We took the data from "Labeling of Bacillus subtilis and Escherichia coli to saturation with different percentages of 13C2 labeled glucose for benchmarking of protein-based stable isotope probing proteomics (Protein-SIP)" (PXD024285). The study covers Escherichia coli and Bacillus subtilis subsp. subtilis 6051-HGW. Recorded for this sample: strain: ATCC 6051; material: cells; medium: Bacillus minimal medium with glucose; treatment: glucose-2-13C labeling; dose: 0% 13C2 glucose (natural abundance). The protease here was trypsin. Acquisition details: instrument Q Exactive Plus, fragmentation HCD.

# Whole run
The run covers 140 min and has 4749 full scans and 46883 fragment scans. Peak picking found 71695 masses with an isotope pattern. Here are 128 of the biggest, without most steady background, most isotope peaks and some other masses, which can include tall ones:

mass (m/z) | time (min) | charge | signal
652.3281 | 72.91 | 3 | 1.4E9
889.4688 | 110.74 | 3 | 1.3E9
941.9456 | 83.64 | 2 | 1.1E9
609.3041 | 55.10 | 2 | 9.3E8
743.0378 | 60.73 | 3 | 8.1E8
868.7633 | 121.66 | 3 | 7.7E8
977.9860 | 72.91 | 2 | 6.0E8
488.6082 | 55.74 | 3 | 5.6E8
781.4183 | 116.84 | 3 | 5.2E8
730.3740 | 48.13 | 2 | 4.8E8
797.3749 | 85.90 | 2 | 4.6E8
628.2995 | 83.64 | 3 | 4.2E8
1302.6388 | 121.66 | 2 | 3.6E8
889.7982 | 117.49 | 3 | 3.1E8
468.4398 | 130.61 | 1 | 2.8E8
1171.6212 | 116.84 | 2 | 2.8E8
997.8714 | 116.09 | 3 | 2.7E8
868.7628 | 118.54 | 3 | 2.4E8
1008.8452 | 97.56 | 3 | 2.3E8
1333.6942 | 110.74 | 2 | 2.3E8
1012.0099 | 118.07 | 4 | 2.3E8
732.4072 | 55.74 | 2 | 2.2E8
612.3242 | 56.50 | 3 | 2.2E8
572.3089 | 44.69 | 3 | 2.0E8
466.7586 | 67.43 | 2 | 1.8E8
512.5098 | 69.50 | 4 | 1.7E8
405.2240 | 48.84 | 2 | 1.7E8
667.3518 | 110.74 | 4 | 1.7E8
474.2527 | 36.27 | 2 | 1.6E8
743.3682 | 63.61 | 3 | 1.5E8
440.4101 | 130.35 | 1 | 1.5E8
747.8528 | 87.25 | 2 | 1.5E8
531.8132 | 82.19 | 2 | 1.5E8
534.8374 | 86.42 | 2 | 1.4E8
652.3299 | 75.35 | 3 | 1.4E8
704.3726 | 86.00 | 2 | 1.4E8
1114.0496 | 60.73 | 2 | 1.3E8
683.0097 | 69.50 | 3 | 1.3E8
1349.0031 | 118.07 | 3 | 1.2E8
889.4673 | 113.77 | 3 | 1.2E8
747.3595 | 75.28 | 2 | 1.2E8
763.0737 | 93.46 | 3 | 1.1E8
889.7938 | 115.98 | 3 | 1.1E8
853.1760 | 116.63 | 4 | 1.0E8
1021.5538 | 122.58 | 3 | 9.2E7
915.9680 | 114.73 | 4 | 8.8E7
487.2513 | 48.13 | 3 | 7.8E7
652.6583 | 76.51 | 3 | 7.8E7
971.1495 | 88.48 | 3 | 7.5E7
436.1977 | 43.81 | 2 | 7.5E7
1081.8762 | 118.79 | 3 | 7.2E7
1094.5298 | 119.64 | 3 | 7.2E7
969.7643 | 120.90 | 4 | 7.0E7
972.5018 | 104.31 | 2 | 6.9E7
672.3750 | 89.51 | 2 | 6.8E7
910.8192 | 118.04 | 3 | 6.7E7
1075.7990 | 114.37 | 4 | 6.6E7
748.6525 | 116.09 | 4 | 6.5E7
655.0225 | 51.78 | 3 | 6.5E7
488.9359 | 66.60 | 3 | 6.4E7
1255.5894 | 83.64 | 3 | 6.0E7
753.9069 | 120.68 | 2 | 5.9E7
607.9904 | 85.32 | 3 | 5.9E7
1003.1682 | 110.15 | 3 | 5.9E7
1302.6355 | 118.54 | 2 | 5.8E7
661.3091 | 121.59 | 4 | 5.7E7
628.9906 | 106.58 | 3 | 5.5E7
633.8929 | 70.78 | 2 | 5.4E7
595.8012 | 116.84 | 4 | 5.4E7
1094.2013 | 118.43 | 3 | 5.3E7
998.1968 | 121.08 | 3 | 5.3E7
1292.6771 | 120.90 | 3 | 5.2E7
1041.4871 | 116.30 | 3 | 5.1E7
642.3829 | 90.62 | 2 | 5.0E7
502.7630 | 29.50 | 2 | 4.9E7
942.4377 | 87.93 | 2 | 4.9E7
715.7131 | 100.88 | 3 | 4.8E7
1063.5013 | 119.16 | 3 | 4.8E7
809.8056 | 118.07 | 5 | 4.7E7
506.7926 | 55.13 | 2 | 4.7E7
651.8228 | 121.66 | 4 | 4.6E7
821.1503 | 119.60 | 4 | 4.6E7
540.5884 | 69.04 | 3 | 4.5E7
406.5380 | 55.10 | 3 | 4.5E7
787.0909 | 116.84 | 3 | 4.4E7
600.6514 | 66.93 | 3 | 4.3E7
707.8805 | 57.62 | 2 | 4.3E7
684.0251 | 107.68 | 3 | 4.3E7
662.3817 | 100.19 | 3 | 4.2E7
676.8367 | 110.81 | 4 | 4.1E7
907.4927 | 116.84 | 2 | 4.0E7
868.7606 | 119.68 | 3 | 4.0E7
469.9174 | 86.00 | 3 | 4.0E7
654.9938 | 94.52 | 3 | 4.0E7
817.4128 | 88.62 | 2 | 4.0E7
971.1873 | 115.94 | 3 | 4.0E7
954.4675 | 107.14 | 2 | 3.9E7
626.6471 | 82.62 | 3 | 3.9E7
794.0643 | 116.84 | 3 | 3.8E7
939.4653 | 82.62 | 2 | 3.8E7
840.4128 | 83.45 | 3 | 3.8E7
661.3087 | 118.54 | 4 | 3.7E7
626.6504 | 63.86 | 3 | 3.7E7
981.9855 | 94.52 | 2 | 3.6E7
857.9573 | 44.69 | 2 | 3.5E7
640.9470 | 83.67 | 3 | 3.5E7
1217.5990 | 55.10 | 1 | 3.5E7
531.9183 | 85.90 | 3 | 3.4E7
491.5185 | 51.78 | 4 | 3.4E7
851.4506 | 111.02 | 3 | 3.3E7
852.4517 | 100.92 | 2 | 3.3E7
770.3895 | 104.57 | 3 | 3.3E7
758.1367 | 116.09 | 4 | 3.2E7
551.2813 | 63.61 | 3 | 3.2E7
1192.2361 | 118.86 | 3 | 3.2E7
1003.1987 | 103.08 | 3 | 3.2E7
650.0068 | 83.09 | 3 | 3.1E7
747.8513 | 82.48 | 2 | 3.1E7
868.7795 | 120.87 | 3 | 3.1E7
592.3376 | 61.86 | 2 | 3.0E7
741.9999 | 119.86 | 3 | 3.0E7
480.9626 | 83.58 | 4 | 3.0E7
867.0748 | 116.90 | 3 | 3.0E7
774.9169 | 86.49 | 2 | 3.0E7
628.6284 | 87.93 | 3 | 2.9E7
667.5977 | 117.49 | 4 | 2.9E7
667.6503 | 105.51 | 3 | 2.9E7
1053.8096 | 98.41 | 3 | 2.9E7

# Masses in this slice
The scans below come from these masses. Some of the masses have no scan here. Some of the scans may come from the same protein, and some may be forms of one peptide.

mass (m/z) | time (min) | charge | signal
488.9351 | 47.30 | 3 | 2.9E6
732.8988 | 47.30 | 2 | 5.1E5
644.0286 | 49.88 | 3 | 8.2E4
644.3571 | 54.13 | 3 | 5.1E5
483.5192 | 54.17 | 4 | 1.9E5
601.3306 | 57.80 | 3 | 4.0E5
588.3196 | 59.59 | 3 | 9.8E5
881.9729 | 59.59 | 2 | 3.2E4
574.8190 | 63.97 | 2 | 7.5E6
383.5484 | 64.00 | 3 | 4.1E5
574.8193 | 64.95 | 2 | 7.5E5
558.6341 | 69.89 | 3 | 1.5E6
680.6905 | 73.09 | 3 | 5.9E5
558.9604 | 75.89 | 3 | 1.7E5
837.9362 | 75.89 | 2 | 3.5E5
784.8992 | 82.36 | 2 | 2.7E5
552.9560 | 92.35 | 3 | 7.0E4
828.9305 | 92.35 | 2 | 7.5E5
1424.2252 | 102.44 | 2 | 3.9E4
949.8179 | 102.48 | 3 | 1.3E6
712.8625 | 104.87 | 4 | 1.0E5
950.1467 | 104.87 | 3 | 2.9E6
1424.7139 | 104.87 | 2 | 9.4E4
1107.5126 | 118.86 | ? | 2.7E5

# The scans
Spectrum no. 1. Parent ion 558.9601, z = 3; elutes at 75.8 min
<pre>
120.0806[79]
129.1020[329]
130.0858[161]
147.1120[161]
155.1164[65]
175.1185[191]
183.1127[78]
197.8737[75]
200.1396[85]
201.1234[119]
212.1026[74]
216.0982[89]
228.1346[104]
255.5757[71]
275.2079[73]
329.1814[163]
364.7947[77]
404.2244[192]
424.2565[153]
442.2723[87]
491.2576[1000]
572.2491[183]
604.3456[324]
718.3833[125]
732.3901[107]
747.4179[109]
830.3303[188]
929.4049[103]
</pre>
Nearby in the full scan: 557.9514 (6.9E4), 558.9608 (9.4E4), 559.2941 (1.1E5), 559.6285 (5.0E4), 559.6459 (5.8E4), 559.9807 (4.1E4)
Hits:
1. QSLILTN(+0.98)GENLSTGAR | 90%
From: N-acetylmuramoyl-L-alanine amidase LytC (lytC, Q02114)
Peak assignments:
m/z 175.1185: y1+
m/z 404.2244: y4+
m/z 491.2576: y5+
m/z 604.3456: y6+
m/z 718.3833: y7+
m/z 216.0982: b2+
m/z 329.1814: b3+
m/z 424.2565: b4-H2O+
m/z 183.1127: internal SL-H2O
m/z 200.1396: internal NL-CO
m/z 201.1234: internal SL
m/z 228.1346: internal NL

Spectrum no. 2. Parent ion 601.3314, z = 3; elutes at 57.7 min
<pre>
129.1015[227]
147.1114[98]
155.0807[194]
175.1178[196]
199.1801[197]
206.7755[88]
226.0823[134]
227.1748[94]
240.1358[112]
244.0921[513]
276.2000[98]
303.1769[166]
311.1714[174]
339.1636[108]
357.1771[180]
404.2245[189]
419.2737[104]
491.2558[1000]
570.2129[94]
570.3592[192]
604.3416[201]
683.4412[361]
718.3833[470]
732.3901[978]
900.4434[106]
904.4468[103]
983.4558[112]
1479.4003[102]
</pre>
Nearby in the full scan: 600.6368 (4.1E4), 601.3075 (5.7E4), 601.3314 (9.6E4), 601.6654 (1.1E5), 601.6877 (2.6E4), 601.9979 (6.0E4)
Compared with scan 1, the neutral mass is about 127.11 Da heavier. The peaks in common include scan 1's y1+, y4+, y5+, y6+ and y7+.
Hits:
1. KQSLILTNGENLSTGAR | 99%
From: N-acetylmuramoyl-L-alanine amidase LytC (lytC, Q02114)
Peak assignments:
m/z 175.1178: y1+
m/z 303.1769: y3+
m/z 404.2245: y4+
m/z 491.2558: y5+
m/z 604.3416: y6+
m/z 718.3833: y7+
m/z 904.4468: y9+
m/z 570.3592: b5+
m/z 683.4412: b6+
m/z 240.1358: b2-NH3+
m/z 199.1801: internal LI-CO
m/z 226.0823: internal EN-H2O
m/z 227.1748: internal LI
m/z 244.0921: internal EN
m/z 339.1636: internal ENL-H2O
m/z 357.1771: internal ENL

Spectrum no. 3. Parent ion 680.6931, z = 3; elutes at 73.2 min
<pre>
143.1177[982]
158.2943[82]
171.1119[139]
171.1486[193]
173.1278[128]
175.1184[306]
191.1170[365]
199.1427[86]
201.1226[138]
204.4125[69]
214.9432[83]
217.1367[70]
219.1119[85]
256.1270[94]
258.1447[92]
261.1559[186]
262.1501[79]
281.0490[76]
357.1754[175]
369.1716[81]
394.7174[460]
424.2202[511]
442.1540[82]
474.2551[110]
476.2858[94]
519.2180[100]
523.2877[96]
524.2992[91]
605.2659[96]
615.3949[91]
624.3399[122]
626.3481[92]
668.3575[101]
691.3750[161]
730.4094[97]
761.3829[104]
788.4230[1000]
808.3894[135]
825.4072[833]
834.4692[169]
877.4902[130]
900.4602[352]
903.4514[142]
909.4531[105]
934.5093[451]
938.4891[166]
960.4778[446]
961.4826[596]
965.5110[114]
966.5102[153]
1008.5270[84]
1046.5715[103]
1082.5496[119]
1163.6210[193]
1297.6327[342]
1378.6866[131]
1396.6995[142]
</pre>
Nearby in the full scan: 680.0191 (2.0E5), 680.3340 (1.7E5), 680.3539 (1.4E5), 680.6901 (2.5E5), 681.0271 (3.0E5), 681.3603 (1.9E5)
Hits:
1. GISSTVVVGGTGSISNTVYNK | 99%
From: N-acetylmuramoyl-L-alanine amidase LytC (lytC, Q02114)
Peak assignments:
m/z 261.1559: y2+
m/z 424.2202: y3+
m/z 523.2877: y4+
m/z 262.1501: y4++
m/z 624.3399: y5+
m/z 825.4072: y7+
m/z 938.4891: y8+
m/z 1082.5496: y10+
m/z 1297.6327: y13+
m/z 1396.6995: y14+
m/z 171.1119: b2+
m/z 258.1447: b3+
m/z 808.3894: y7-NH3+
m/z 1378.6866: y14-H2O+
m/z 626.3481: b7-H2O+
m/z 143.1177: a2+

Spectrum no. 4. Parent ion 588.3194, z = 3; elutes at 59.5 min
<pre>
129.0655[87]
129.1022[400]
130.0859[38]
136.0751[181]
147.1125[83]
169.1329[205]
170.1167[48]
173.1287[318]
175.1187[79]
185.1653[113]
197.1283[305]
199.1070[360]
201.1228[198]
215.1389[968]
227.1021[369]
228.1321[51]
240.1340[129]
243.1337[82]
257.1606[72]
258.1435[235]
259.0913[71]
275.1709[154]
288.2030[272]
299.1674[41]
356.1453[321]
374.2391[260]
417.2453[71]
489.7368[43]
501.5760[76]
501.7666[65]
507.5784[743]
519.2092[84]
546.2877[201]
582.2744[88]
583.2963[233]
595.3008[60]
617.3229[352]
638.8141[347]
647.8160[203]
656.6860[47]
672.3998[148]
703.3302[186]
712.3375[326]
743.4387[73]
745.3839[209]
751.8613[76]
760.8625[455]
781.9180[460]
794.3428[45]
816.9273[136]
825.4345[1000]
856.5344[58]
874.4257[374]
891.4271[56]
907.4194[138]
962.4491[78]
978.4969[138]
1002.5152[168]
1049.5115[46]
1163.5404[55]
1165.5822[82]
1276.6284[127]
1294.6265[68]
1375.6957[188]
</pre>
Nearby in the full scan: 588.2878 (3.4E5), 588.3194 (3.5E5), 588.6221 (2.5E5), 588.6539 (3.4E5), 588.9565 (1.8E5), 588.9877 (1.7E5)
Hits:
1. ISGSNRYELAANIVQK | 99%
From: N-acetylmuramoyl-L-alanine amidase LytC (lytC, Q02114)
Peak assignments:
m/z 147.1125: y1+
m/z 275.1709: y2+
m/z 374.2391: y3+
m/z 672.3998: y6+
m/z 743.4387: y7+
m/z 856.5344: y8+
m/z 781.9180: y14++
m/z 825.4345: y15++
m/z 201.1228: b2+
m/z 258.1435: b3+
m/z 907.4194: b8+
m/z 1276.6284: b12+
m/z 638.8141: b12++
m/z 129.1022: y1-H2O+
m/z 130.0859: y1-NH3+
m/z 257.1606: y2-H2O+
m/z 816.9273: y15-NH3++
m/z 240.1340: b3-H2O+
m/z 1002.5152: b9-H2O+
m/z 173.1287: a2+
m/z 136.0751: imm. Y
Apparently also in the isolation window: EIPEEYKEQAEELR/3 at m/z 588.29, with y1+ 175.1187, b2+ 243.1337, y2+ 288.2030, y3+ 417.2453, y4+ 546.2877, y5+ 617.3229, y6+ 745.3839, y7+ 874.4257, y9+ 1165.5822, y10+ 1294.6265

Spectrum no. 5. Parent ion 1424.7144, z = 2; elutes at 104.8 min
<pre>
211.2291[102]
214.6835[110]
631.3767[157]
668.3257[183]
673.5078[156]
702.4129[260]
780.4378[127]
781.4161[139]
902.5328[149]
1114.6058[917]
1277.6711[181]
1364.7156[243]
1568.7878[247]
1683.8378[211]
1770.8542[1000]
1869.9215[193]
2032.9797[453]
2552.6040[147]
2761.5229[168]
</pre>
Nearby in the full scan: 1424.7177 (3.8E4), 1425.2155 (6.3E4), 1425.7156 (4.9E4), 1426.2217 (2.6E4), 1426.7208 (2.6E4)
Hits:
1. LNLSTSTVYVSN(+0.98)GFSYPDSIAGATLAAK | 90%
From: N-acetylmuramoyl-L-alanine amidase LytC (lytC, Q02114)
Peak assignments:
m/z 631.3767: y7+
m/z 702.4129: y8+
m/z 902.5328: y10+
m/z 1114.6058: y12+
m/z 1277.6711: y13+
m/z 1364.7156: y14+
m/z 1568.7878: y16+
m/z 1683.8378: y17+
m/z 1770.8542: y18+
m/z 1869.9215: y19+
m/z 2032.9797: y20+

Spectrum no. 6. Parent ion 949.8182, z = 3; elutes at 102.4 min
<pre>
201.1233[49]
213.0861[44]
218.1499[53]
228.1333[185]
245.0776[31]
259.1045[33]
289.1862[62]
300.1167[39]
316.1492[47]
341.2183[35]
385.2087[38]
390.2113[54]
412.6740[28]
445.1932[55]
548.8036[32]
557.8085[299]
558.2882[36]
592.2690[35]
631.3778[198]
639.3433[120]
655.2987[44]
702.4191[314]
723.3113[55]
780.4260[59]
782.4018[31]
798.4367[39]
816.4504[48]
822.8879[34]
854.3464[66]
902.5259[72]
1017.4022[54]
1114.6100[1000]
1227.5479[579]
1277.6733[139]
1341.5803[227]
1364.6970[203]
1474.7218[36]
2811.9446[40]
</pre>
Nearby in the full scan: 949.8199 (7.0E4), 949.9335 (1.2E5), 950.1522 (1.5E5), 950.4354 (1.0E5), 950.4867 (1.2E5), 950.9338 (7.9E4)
Compared with scan 5, this peptide measures about 0.98 Da lighter. Shared peaks include scan 5's y7+, y8+, y10+, y12+, y13+ and y14+.
Hits:
1. LNLSTSTVYVSNGFSYPDSIAGATLAAK | 90%
From: N-acetylmuramoyl-L-alanine amidase LytC (lytC, Q02114)
Peak assignments:
m/z 218.1499: y2+
m/z 289.1862: y3+
m/z 631.3778: y7+
m/z 702.4191: y8+
m/z 902.5259: y10+
m/z 1114.6100: y12+
m/z 557.8085: y12++
m/z 1277.6733: y13+
m/z 639.3433: y13++
m/z 1364.6970: y14+
m/z 228.1333: b2+
m/z 341.2183: b3+
m/z 816.4504: b8+
m/z 201.1233: y2-NH3+
m/z 548.8036: y12-H2O++
m/z 798.4367: b8-H2O+
m/z 213.0861: internal PD
m/z 259.1045: internal SNG
m/z 300.1167: internal PDS
Apparently also in the isolation window: SLDELNPIYMMSDSGAR/2 at m/z 949.93, with b3+ 316.1492, y4+ 390.2113, b4+ 445.1932, y6+ 592.2690, y7+ 723.3113, y8+ 854.3464, y11+ 1227.5479

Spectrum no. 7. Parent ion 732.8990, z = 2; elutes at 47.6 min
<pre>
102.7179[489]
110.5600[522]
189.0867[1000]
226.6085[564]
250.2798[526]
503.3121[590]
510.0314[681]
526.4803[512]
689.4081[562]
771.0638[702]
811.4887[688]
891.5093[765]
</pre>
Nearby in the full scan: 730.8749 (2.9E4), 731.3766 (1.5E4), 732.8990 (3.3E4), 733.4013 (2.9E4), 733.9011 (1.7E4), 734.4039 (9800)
Hits:
1. TSINSATTSVIKDK | 90%
From: N-acetylmuramoyl-L-alanine amidase LytC (lytC, Q02114)
Peak assignments:
m/z 503.3121: y4+
m/z 689.4081: y6+
m/z 891.5093: y8+
m/z 189.0867: b2+

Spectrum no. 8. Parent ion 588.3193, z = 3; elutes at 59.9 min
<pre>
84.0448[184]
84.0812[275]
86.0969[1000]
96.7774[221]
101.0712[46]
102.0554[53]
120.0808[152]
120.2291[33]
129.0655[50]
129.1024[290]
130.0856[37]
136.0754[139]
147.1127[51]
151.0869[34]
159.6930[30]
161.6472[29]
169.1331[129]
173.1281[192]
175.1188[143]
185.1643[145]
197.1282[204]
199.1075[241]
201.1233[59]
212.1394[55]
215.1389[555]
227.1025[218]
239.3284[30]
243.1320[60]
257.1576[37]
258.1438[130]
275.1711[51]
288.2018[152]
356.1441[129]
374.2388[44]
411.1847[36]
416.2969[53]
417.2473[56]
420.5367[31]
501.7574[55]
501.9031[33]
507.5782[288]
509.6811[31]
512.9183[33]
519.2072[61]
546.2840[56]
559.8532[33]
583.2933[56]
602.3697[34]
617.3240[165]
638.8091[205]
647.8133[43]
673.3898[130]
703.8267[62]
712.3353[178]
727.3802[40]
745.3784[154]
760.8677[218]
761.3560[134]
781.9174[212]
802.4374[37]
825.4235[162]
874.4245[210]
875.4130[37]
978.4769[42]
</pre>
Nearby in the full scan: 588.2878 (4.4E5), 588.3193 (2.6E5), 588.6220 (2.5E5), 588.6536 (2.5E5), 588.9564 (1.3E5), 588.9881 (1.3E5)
Same precursor as scan 4 and at about the same time. Recurring here: that scan's b2+, b3+, y1+, y2+, y3+ and y14++.
Hits:
1. ISGSNRYELAANIVQK | 99%
From: N-acetylmuramoyl-L-alanine amidase LytC (lytC, Q02114)
Peak assignments:
m/z 147.1127: y1+
m/z 275.1711: y2+
m/z 374.2388: y3+
m/z 781.9174: y14++
m/z 201.1233: b2+
m/z 258.1438: b3+
m/z 129.1024: y1-H2O+
m/z 130.0856: y1-NH3+
m/z 761.3560: b7-NH3+
m/z 501.7574: b9-H2O++
m/z 173.1281: a2+
m/z 84.0448: imm. E-H2O
m/z 84.0812: imm. K-NH3
m/z 86.0969: imm. L/I
m/z 101.0712: imm. Q
m/z 102.0554: imm. E
m/z 136.0754: imm. Y
Apparently also in the isolation window: EIPEEYKEQAEELR/3 at m/z 588.29, with y1+ 175.1188, b2+ 243.1320, y2+ 288.2018, y3+ 417.2473, y4+ 546.2840, y5+ 617.3240, y6+ 745.3784, y7+ 874.4245

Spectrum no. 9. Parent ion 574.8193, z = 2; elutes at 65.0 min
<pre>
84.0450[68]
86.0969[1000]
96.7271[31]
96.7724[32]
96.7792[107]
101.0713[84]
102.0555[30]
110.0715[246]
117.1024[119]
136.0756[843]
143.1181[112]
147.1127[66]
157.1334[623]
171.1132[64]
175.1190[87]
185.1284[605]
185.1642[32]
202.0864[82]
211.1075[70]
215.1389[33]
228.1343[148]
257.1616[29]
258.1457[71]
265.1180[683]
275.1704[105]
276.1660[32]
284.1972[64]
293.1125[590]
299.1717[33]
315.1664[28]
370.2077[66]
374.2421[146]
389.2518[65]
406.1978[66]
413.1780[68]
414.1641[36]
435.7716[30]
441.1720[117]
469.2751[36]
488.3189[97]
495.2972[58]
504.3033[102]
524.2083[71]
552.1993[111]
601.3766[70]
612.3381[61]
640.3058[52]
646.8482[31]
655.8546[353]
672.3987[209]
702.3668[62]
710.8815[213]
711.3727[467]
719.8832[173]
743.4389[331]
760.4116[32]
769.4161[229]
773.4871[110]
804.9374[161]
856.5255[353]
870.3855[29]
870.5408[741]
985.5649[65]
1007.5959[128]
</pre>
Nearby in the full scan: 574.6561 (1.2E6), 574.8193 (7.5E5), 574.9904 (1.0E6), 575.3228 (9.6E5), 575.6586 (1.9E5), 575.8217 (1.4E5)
Against scan 8, the neutral mass is about 614.31 Da lighter. Recurring here: scan 8's y1+, y2+ and y3+.
Hits:
1. YELAANIVQK | 99%
From: N-acetylmuramoyl-L-alanine amidase LytC (lytC, Q02114)
Peak assignments:
m/z 147.1127: y1+
m/z 275.1704: y2+
m/z 374.2421: y3+
m/z 672.3987: y6+
m/z 743.4389: y7+
m/z 856.5255: y8+
m/z 985.5649: y9+
m/z 293.1125: b2+
m/z 406.1978: b3+
m/z 257.1616: y2-H2O+
m/z 258.1457: y2-NH3+
m/z 265.1180: a2+
m/z 228.1343: internal NI
m/z 299.1717: internal ANI
m/z 370.2077: internal LAAN
m/z 84.0450: imm. E-H2O
m/z 86.0969: imm. L/I
m/z 101.0713: imm. Q
m/z 102.0555: imm. E
m/z 136.0756: imm. Y
Apparently also in the isolation window: LAVQSTDHPTALVLTR/3 at m/z 574.66, with y1+ 175.1190, b2+ 185.1284, y2+ 276.1660, b3+ 284.1972, y3+ 389.2518, y4+ 488.3189, y7+ 773.4871, y8+ 870.5408, y9+ 1007.5959

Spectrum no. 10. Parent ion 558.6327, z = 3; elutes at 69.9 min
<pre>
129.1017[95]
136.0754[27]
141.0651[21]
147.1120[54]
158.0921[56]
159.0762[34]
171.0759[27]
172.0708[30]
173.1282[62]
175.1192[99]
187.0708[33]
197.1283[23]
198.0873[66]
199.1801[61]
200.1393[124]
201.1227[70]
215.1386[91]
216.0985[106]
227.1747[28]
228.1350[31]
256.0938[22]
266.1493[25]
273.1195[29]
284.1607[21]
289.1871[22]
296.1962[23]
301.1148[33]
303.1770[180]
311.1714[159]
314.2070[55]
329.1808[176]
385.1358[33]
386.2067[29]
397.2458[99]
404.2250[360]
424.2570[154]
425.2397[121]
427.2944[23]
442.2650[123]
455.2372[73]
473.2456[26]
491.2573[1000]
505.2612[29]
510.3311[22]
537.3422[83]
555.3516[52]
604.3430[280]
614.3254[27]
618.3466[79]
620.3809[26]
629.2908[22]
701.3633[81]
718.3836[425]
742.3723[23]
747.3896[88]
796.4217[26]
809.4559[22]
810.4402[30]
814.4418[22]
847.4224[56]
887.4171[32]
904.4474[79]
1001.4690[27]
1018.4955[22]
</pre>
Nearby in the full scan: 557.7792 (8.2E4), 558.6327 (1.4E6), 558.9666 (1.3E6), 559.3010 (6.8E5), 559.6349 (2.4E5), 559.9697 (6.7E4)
Compared with scan 1, this peptide measures about 0.98 Da lighter. The peaks in common include that scan's b2+, b3+, y1+, y4+, y5+, y6+ and y7+.
Hits:
1. QSLILTNGENLSTGAR | 99%
From: N-acetylmuramoyl-L-alanine amidase LytC (lytC, Q02114)
Peak assignments:
m/z 175.1192: y1+
m/z 303.1770: y3+
m/z 404.2250: y4+
m/z 491.2573: y5+
m/z 604.3430: y6+
m/z 718.3836: y7+
m/z 847.4224: y8+
m/z 904.4474: y9+
m/z 1018.4955: y10+
m/z 216.0985: b2+
m/z 329.1808: b3+
m/z 442.2650: b4+
m/z 555.3516: b5+
m/z 158.0921: y1-NH3+
m/z 473.2456: y5-H2O+
m/z 701.3633: y7-NH3+
m/z 887.4171: y9-NH3+
m/z 1001.4690: y10-NH3+
m/z 198.0873: b2-H2O+
m/z 311.1714: b3-H2O+
m/z 424.2570: b4-H2O+
m/z 425.2397: b4-NH3+
m/z 537.3422: b5-H2O+
m/z 809.4559: b8-H2O+
m/z 810.4402: b8-NH3+
m/z 141.0651: internal TG-H2O
m/z 159.0762: internal TG
m/z 172.0708: internal NG
m/z 173.1282: internal SL-CO
m/z 187.0708: internal GE
m/z 197.1283: internal LT-H2O
m/z 199.1801: internal LI-CO
m/z 200.1393: internal NL-CO
m/z 201.1227: internal SL
m/z 215.1386: internal LT
m/z 227.1747: internal LI
m/z 228.1350: internal NL
m/z 273.1195: internal TNG
m/z 296.1962: internal SLI-H2O
m/z 301.1148: internal NGE
m/z 314.2070: internal SLI
m/z 427.2944: internal SLIL
Apparently also in the isolation window: LKEQDLSIELTDAAK/3 at m/z 558.64, with y1+ 147.1120, y3+ 289.1871, y5+ 505.2612, y6+ 618.3466, y7+ 747.3896

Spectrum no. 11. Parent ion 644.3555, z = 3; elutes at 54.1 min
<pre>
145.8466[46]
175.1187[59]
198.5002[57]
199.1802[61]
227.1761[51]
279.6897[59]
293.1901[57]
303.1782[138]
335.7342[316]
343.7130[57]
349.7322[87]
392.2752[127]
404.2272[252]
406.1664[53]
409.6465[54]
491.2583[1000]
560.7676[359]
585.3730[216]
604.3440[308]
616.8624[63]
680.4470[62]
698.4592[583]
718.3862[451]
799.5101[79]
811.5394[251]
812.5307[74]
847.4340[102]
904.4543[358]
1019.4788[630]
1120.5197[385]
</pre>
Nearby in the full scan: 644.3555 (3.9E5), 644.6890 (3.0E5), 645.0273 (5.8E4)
Against scan 1, the neutral mass is about 256.19 Da heavier. Recurring here: scan 1's y1+, y4+, y5+, y6+ and y7+. Moved by the same mass: scan 1's b3+ to 585.3730 (b5+ here).
Hits:
1. KKQSLILTN(+0.98)GENLSTGAR | 90%
From: N-acetylmuramoyl-L-alanine amidase LytC (lytC, Q02114)
Peak assignments:
m/z 175.1187: y1+
m/z 303.1782: y3+
m/z 404.2272: y4+
m/z 491.2583: y5+
m/z 604.3440: y6+
m/z 718.3862: y7+
m/z 847.4340: y8+
m/z 904.4543: y9+
m/z 1019.4788: y10+
m/z 1120.5197: y11+
m/z 560.7676: y11++
m/z 585.3730: b5+
m/z 293.1901: b5++
m/z 698.4592: b6+
m/z 349.7322: b6++
m/z 811.5394: b7+
m/z 680.4470: b6-H2O+
m/z 199.1802: internal LI-CO
m/z 227.1761: internal LI

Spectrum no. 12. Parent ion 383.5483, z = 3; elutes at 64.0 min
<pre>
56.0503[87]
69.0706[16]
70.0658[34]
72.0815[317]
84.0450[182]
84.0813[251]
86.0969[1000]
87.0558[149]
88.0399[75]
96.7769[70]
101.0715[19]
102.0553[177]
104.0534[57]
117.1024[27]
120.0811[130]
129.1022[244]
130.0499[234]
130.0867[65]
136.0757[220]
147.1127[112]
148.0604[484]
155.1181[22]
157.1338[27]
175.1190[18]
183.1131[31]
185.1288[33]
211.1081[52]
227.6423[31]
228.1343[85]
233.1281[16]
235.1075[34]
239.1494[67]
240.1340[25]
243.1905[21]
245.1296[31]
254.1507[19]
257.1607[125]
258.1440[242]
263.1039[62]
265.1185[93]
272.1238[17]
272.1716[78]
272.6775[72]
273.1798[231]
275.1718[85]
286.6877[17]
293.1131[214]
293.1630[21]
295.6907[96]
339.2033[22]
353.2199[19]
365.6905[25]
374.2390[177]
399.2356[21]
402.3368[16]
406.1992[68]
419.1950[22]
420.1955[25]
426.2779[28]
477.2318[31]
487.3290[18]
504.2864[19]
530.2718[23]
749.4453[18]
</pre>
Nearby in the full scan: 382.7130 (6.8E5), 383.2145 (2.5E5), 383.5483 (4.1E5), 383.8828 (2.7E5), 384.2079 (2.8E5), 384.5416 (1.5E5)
Same neutral mass as scan 9, at another charge. The peaks in common include that scan's b2+, b3+, y1+, y2+ and y3+.
Hits:
1. YELAANIVQK | 99%
From: N-acetylmuramoyl-L-alanine amidase LytC (lytC, Q02114)
Peak assignments:
m/z 147.1127: y1+
m/z 275.1718: y2+
m/z 374.2390: y3+
m/z 487.3290: y4+
m/z 293.1131: b2+
m/z 406.1992: b3+
m/z 477.2318: b4+
m/z 129.1022: y1-H2O+
m/z 130.0867: y1-NH3+
m/z 257.1607: y2-H2O+
m/z 258.1440: y2-NH3+
m/z 265.1185: a2+
m/z 157.1338: internal LA-CO
m/z 185.1288: internal LA
m/z 228.1343: internal NI
m/z 72.0815: imm. V
m/z 84.0450: imm. E-H2O
m/z 84.0813: imm. K-NH3
m/z 86.0969: imm. L/I
m/z 87.0558: imm. N
m/z 101.0715: imm. Q
m/z 102.0553: imm. E
m/z 136.0757: imm. Y

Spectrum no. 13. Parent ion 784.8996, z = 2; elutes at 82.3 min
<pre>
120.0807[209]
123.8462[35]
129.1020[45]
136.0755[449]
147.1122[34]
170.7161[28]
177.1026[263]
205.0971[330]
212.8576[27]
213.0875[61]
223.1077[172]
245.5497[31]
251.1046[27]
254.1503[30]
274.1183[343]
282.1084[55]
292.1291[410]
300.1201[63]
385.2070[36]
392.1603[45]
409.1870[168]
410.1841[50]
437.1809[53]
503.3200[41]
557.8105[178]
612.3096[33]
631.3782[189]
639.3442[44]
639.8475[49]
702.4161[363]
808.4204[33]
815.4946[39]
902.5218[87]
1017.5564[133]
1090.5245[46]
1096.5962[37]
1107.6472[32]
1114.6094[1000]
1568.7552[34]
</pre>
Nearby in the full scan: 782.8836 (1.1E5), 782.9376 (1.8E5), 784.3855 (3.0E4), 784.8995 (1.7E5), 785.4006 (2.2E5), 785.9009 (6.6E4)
Against scan 6, the neutral mass is about 1278.65 Da lighter. Recurring here: that scan's y7+, y8+, y10+, y12+, y12++ and y13++.
Hits:
1. GFSYPDSIAGATLAAK | 99%
From: N-acetylmuramoyl-L-alanine amidase LytC (lytC, Q02114)
Peak assignments:
m/z 147.1122: y1+
m/z 503.3200: y5+
m/z 631.3782: y7+
m/z 702.4161: y8+
m/z 815.4946: y9+
m/z 902.5218: y10+
m/z 1017.5564: y11+
m/z 1114.6094: y12+
m/z 557.8105: y12++
m/z 639.3442: y13++
m/z 205.0971: b2+
m/z 292.1291: b3+
m/z 129.1020: y1-H2O+
m/z 1096.5962: y12-H2O+
m/z 274.1183: b3-H2O+
m/z 437.1809: b4-H2O+
m/z 177.1026: a2+
m/z 213.0875: internal PD
m/z 223.1077: internal SY-CO
m/z 251.1046: internal SY
m/z 282.1084: internal PDS-H2O
m/z 300.1201: internal PDS
m/z 120.0807: imm. F
m/z 136.0755: imm. Y
m/z 639.8475: y13++ isotope

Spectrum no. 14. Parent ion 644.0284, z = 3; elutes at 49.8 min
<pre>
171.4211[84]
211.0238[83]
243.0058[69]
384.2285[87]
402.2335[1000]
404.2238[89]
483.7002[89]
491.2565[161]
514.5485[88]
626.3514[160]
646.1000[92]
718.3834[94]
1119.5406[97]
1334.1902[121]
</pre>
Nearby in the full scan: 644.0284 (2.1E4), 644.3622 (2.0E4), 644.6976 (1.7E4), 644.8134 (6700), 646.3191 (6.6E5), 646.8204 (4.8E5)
Compared with scan 11, this peptide measures about 0.98 Da lighter. The peaks in common include scan 11's y4+, y5+ and y7+. Shifted by that mass: scan 11's y11+ to 1119.5406.
Hits:
1. KKQSLILTNGENLSTGAR | 60%
2. anything else | 40%
From: N-acetylmuramoyl-L-alanine amidase LytC (lytC, Q02114), if the peptide is right
Peak assignments:
m/z 404.2238: y4+
m/z 491.2565: y5+
m/z 718.3834: y7+
m/z 1119.5406: y11+

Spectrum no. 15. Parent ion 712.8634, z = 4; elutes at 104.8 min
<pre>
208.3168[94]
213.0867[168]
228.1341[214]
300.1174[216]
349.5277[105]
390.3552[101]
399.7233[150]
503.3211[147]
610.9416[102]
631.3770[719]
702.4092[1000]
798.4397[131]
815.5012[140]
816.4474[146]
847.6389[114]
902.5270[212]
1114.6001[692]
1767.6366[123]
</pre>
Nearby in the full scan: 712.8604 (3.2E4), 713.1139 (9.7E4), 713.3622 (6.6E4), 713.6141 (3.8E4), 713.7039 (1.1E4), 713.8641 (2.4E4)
Same neutral mass as scan 5, in a different charge state and at about the same time. Recurring here: that scan's y7+, y8+, y10+ and y12+.
Hits:
1. LNLSTSTVYVSN(+0.98)GFSYPDSIAGATLAAK | 75%
2. LNLSTSTVYVSNGFSYPDSIAGATLAAK isolated at M+1 | 15%
Deamidation and a 13C precursor both add about 1 Da.
From: N-acetylmuramoyl-L-alanine amidase LytC (lytC, Q02114)
Peak assignments (best match):
m/z 503.3211: y5+
m/z 631.3770: y7+
m/z 702.4092: y8+
m/z 815.5012: y9+
m/z 902.5270: y10+
m/z 1114.6001: y12+
m/z 228.1341: b2+
m/z 816.4474: b8+
m/z 798.4397: b8-H2O+
m/z 213.0867: internal PD
m/z 300.1174: internal PDS

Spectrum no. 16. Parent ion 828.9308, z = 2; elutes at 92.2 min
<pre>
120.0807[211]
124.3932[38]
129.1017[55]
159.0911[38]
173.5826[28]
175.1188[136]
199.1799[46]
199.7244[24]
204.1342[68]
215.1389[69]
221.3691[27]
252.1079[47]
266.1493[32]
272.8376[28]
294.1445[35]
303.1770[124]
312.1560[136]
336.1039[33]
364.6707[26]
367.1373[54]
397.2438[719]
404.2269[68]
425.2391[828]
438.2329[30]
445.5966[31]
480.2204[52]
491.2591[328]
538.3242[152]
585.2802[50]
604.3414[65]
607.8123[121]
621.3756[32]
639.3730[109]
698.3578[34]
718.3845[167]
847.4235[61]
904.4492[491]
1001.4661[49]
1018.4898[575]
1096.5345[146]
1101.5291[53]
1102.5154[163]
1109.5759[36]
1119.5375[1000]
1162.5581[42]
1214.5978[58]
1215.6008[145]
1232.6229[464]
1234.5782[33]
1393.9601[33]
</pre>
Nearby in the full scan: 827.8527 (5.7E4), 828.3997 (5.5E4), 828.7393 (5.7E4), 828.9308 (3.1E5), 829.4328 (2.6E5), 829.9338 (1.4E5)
Relative to scan 10, this peptide measures about 17.03 Da lighter. Recurring here: that scan's y3+, y4+, y5+, y6+, y7+, y8+, y9+ and y10+. Shifted by that mass: that scan's b3+ to 312.1560, b4+ to 425.2391, b5+ to 538.3242.
Hits:
1. (-17.03)-QSLILTNGENLSTGAR | 99%
From: N-acetylmuramoyl-L-alanine amidase LytC (lytC, Q02114)
Peak assignments:
m/z 175.1188: y1+
m/z 303.1770: y3+
m/z 404.2269: y4+
m/z 491.2591: y5+
m/z 604.3414: y6+
m/z 718.3845: y7+
m/z 847.4235: y8+
m/z 904.4492: y9+
m/z 1018.4898: y10+
m/z 1119.5375: y11+
m/z 1232.6229: y12+
m/z 312.1560: b3+
m/z 425.2391: b4+
m/z 538.3242: b5+
m/z 639.3730: b6+
m/z 1001.4661: y10-NH3+
m/z 1101.5291: y11-H2O+
m/z 1102.5154: y11-NH3+
m/z 1215.6008: y12-NH3+
m/z 607.8123: y12-H2O++
m/z 294.1445: b3-H2O+
m/z 397.2438: a4+
m/z 215.1389: internal LT

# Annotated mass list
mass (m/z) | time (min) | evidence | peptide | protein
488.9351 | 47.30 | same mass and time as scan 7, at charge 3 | TSINSATTSVIKDK | lytC
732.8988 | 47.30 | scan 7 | TSINSATTSVIKDK | lytC
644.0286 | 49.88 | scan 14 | KKQSLILTNGENLSTGAR (uncertain) | lytC, if the peptide is right
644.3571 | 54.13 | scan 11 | KKQSLILTN(+0.98)GENLSTGAR | lytC
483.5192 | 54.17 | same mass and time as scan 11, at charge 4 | KKQSLILTN(+0.98)GENLSTGAR | lytC
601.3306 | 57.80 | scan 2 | KQSLILTNGENLSTGAR | lytC
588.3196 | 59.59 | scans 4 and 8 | ISGSNRYELAANIVQK | lytC
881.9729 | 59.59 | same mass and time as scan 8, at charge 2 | ISGSNRYELAANIVQK | lytC
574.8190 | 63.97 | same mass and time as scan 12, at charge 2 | YELAANIVQK | lytC
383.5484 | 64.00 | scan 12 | YELAANIVQK | lytC
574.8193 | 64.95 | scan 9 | YELAANIVQK | lytC
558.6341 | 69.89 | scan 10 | QSLILTNGENLSTGAR | lytC
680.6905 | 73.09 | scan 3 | GISSTVVVGGTGSISNTVYNK | lytC
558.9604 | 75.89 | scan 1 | QSLILTN(+0.98)GENLSTGAR | lytC
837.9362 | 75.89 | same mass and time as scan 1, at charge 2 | QSLILTN(+0.98)GENLSTGAR | lytC
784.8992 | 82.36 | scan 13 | GFSYPDSIAGATLAAK | lytC
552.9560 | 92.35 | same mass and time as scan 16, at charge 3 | (-17.03)-QSLILTNGENLSTGAR | lytC
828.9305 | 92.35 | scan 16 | (-17.03)-QSLILTNGENLSTGAR | lytC
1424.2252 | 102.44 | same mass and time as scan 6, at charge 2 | LNLSTSTVYVSNGFSYPDSIAGATLAAK | lytC
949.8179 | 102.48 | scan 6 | LNLSTSTVYVSNGFSYPDSIAGATLAAK | lytC
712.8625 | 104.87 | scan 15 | LNLSTSTVYVSN(+0.98)GFSYPDSIAGATLAAK (uncertain) | lytC
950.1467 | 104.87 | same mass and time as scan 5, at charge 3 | LNLSTSTVYVSN(+0.98)GFSYPDSIAGATLAAK | lytC
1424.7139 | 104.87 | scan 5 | LNLSTSTVYVSN(+0.98)GFSYPDSIAGATLAAK | lytC
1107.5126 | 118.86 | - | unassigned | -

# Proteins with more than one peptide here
- Scans 1, 2, 3, 4, 5, 6, 7, 8, 9, 10, 11, 12, 13, 15 and 16: 9 peptides of N-acetylmuramoyl-L-alanine amidase LytC (lytC, Q02114). These scans cover residues 183-217 and 224-285 of its 496 residues. Scan 14 may belong here too.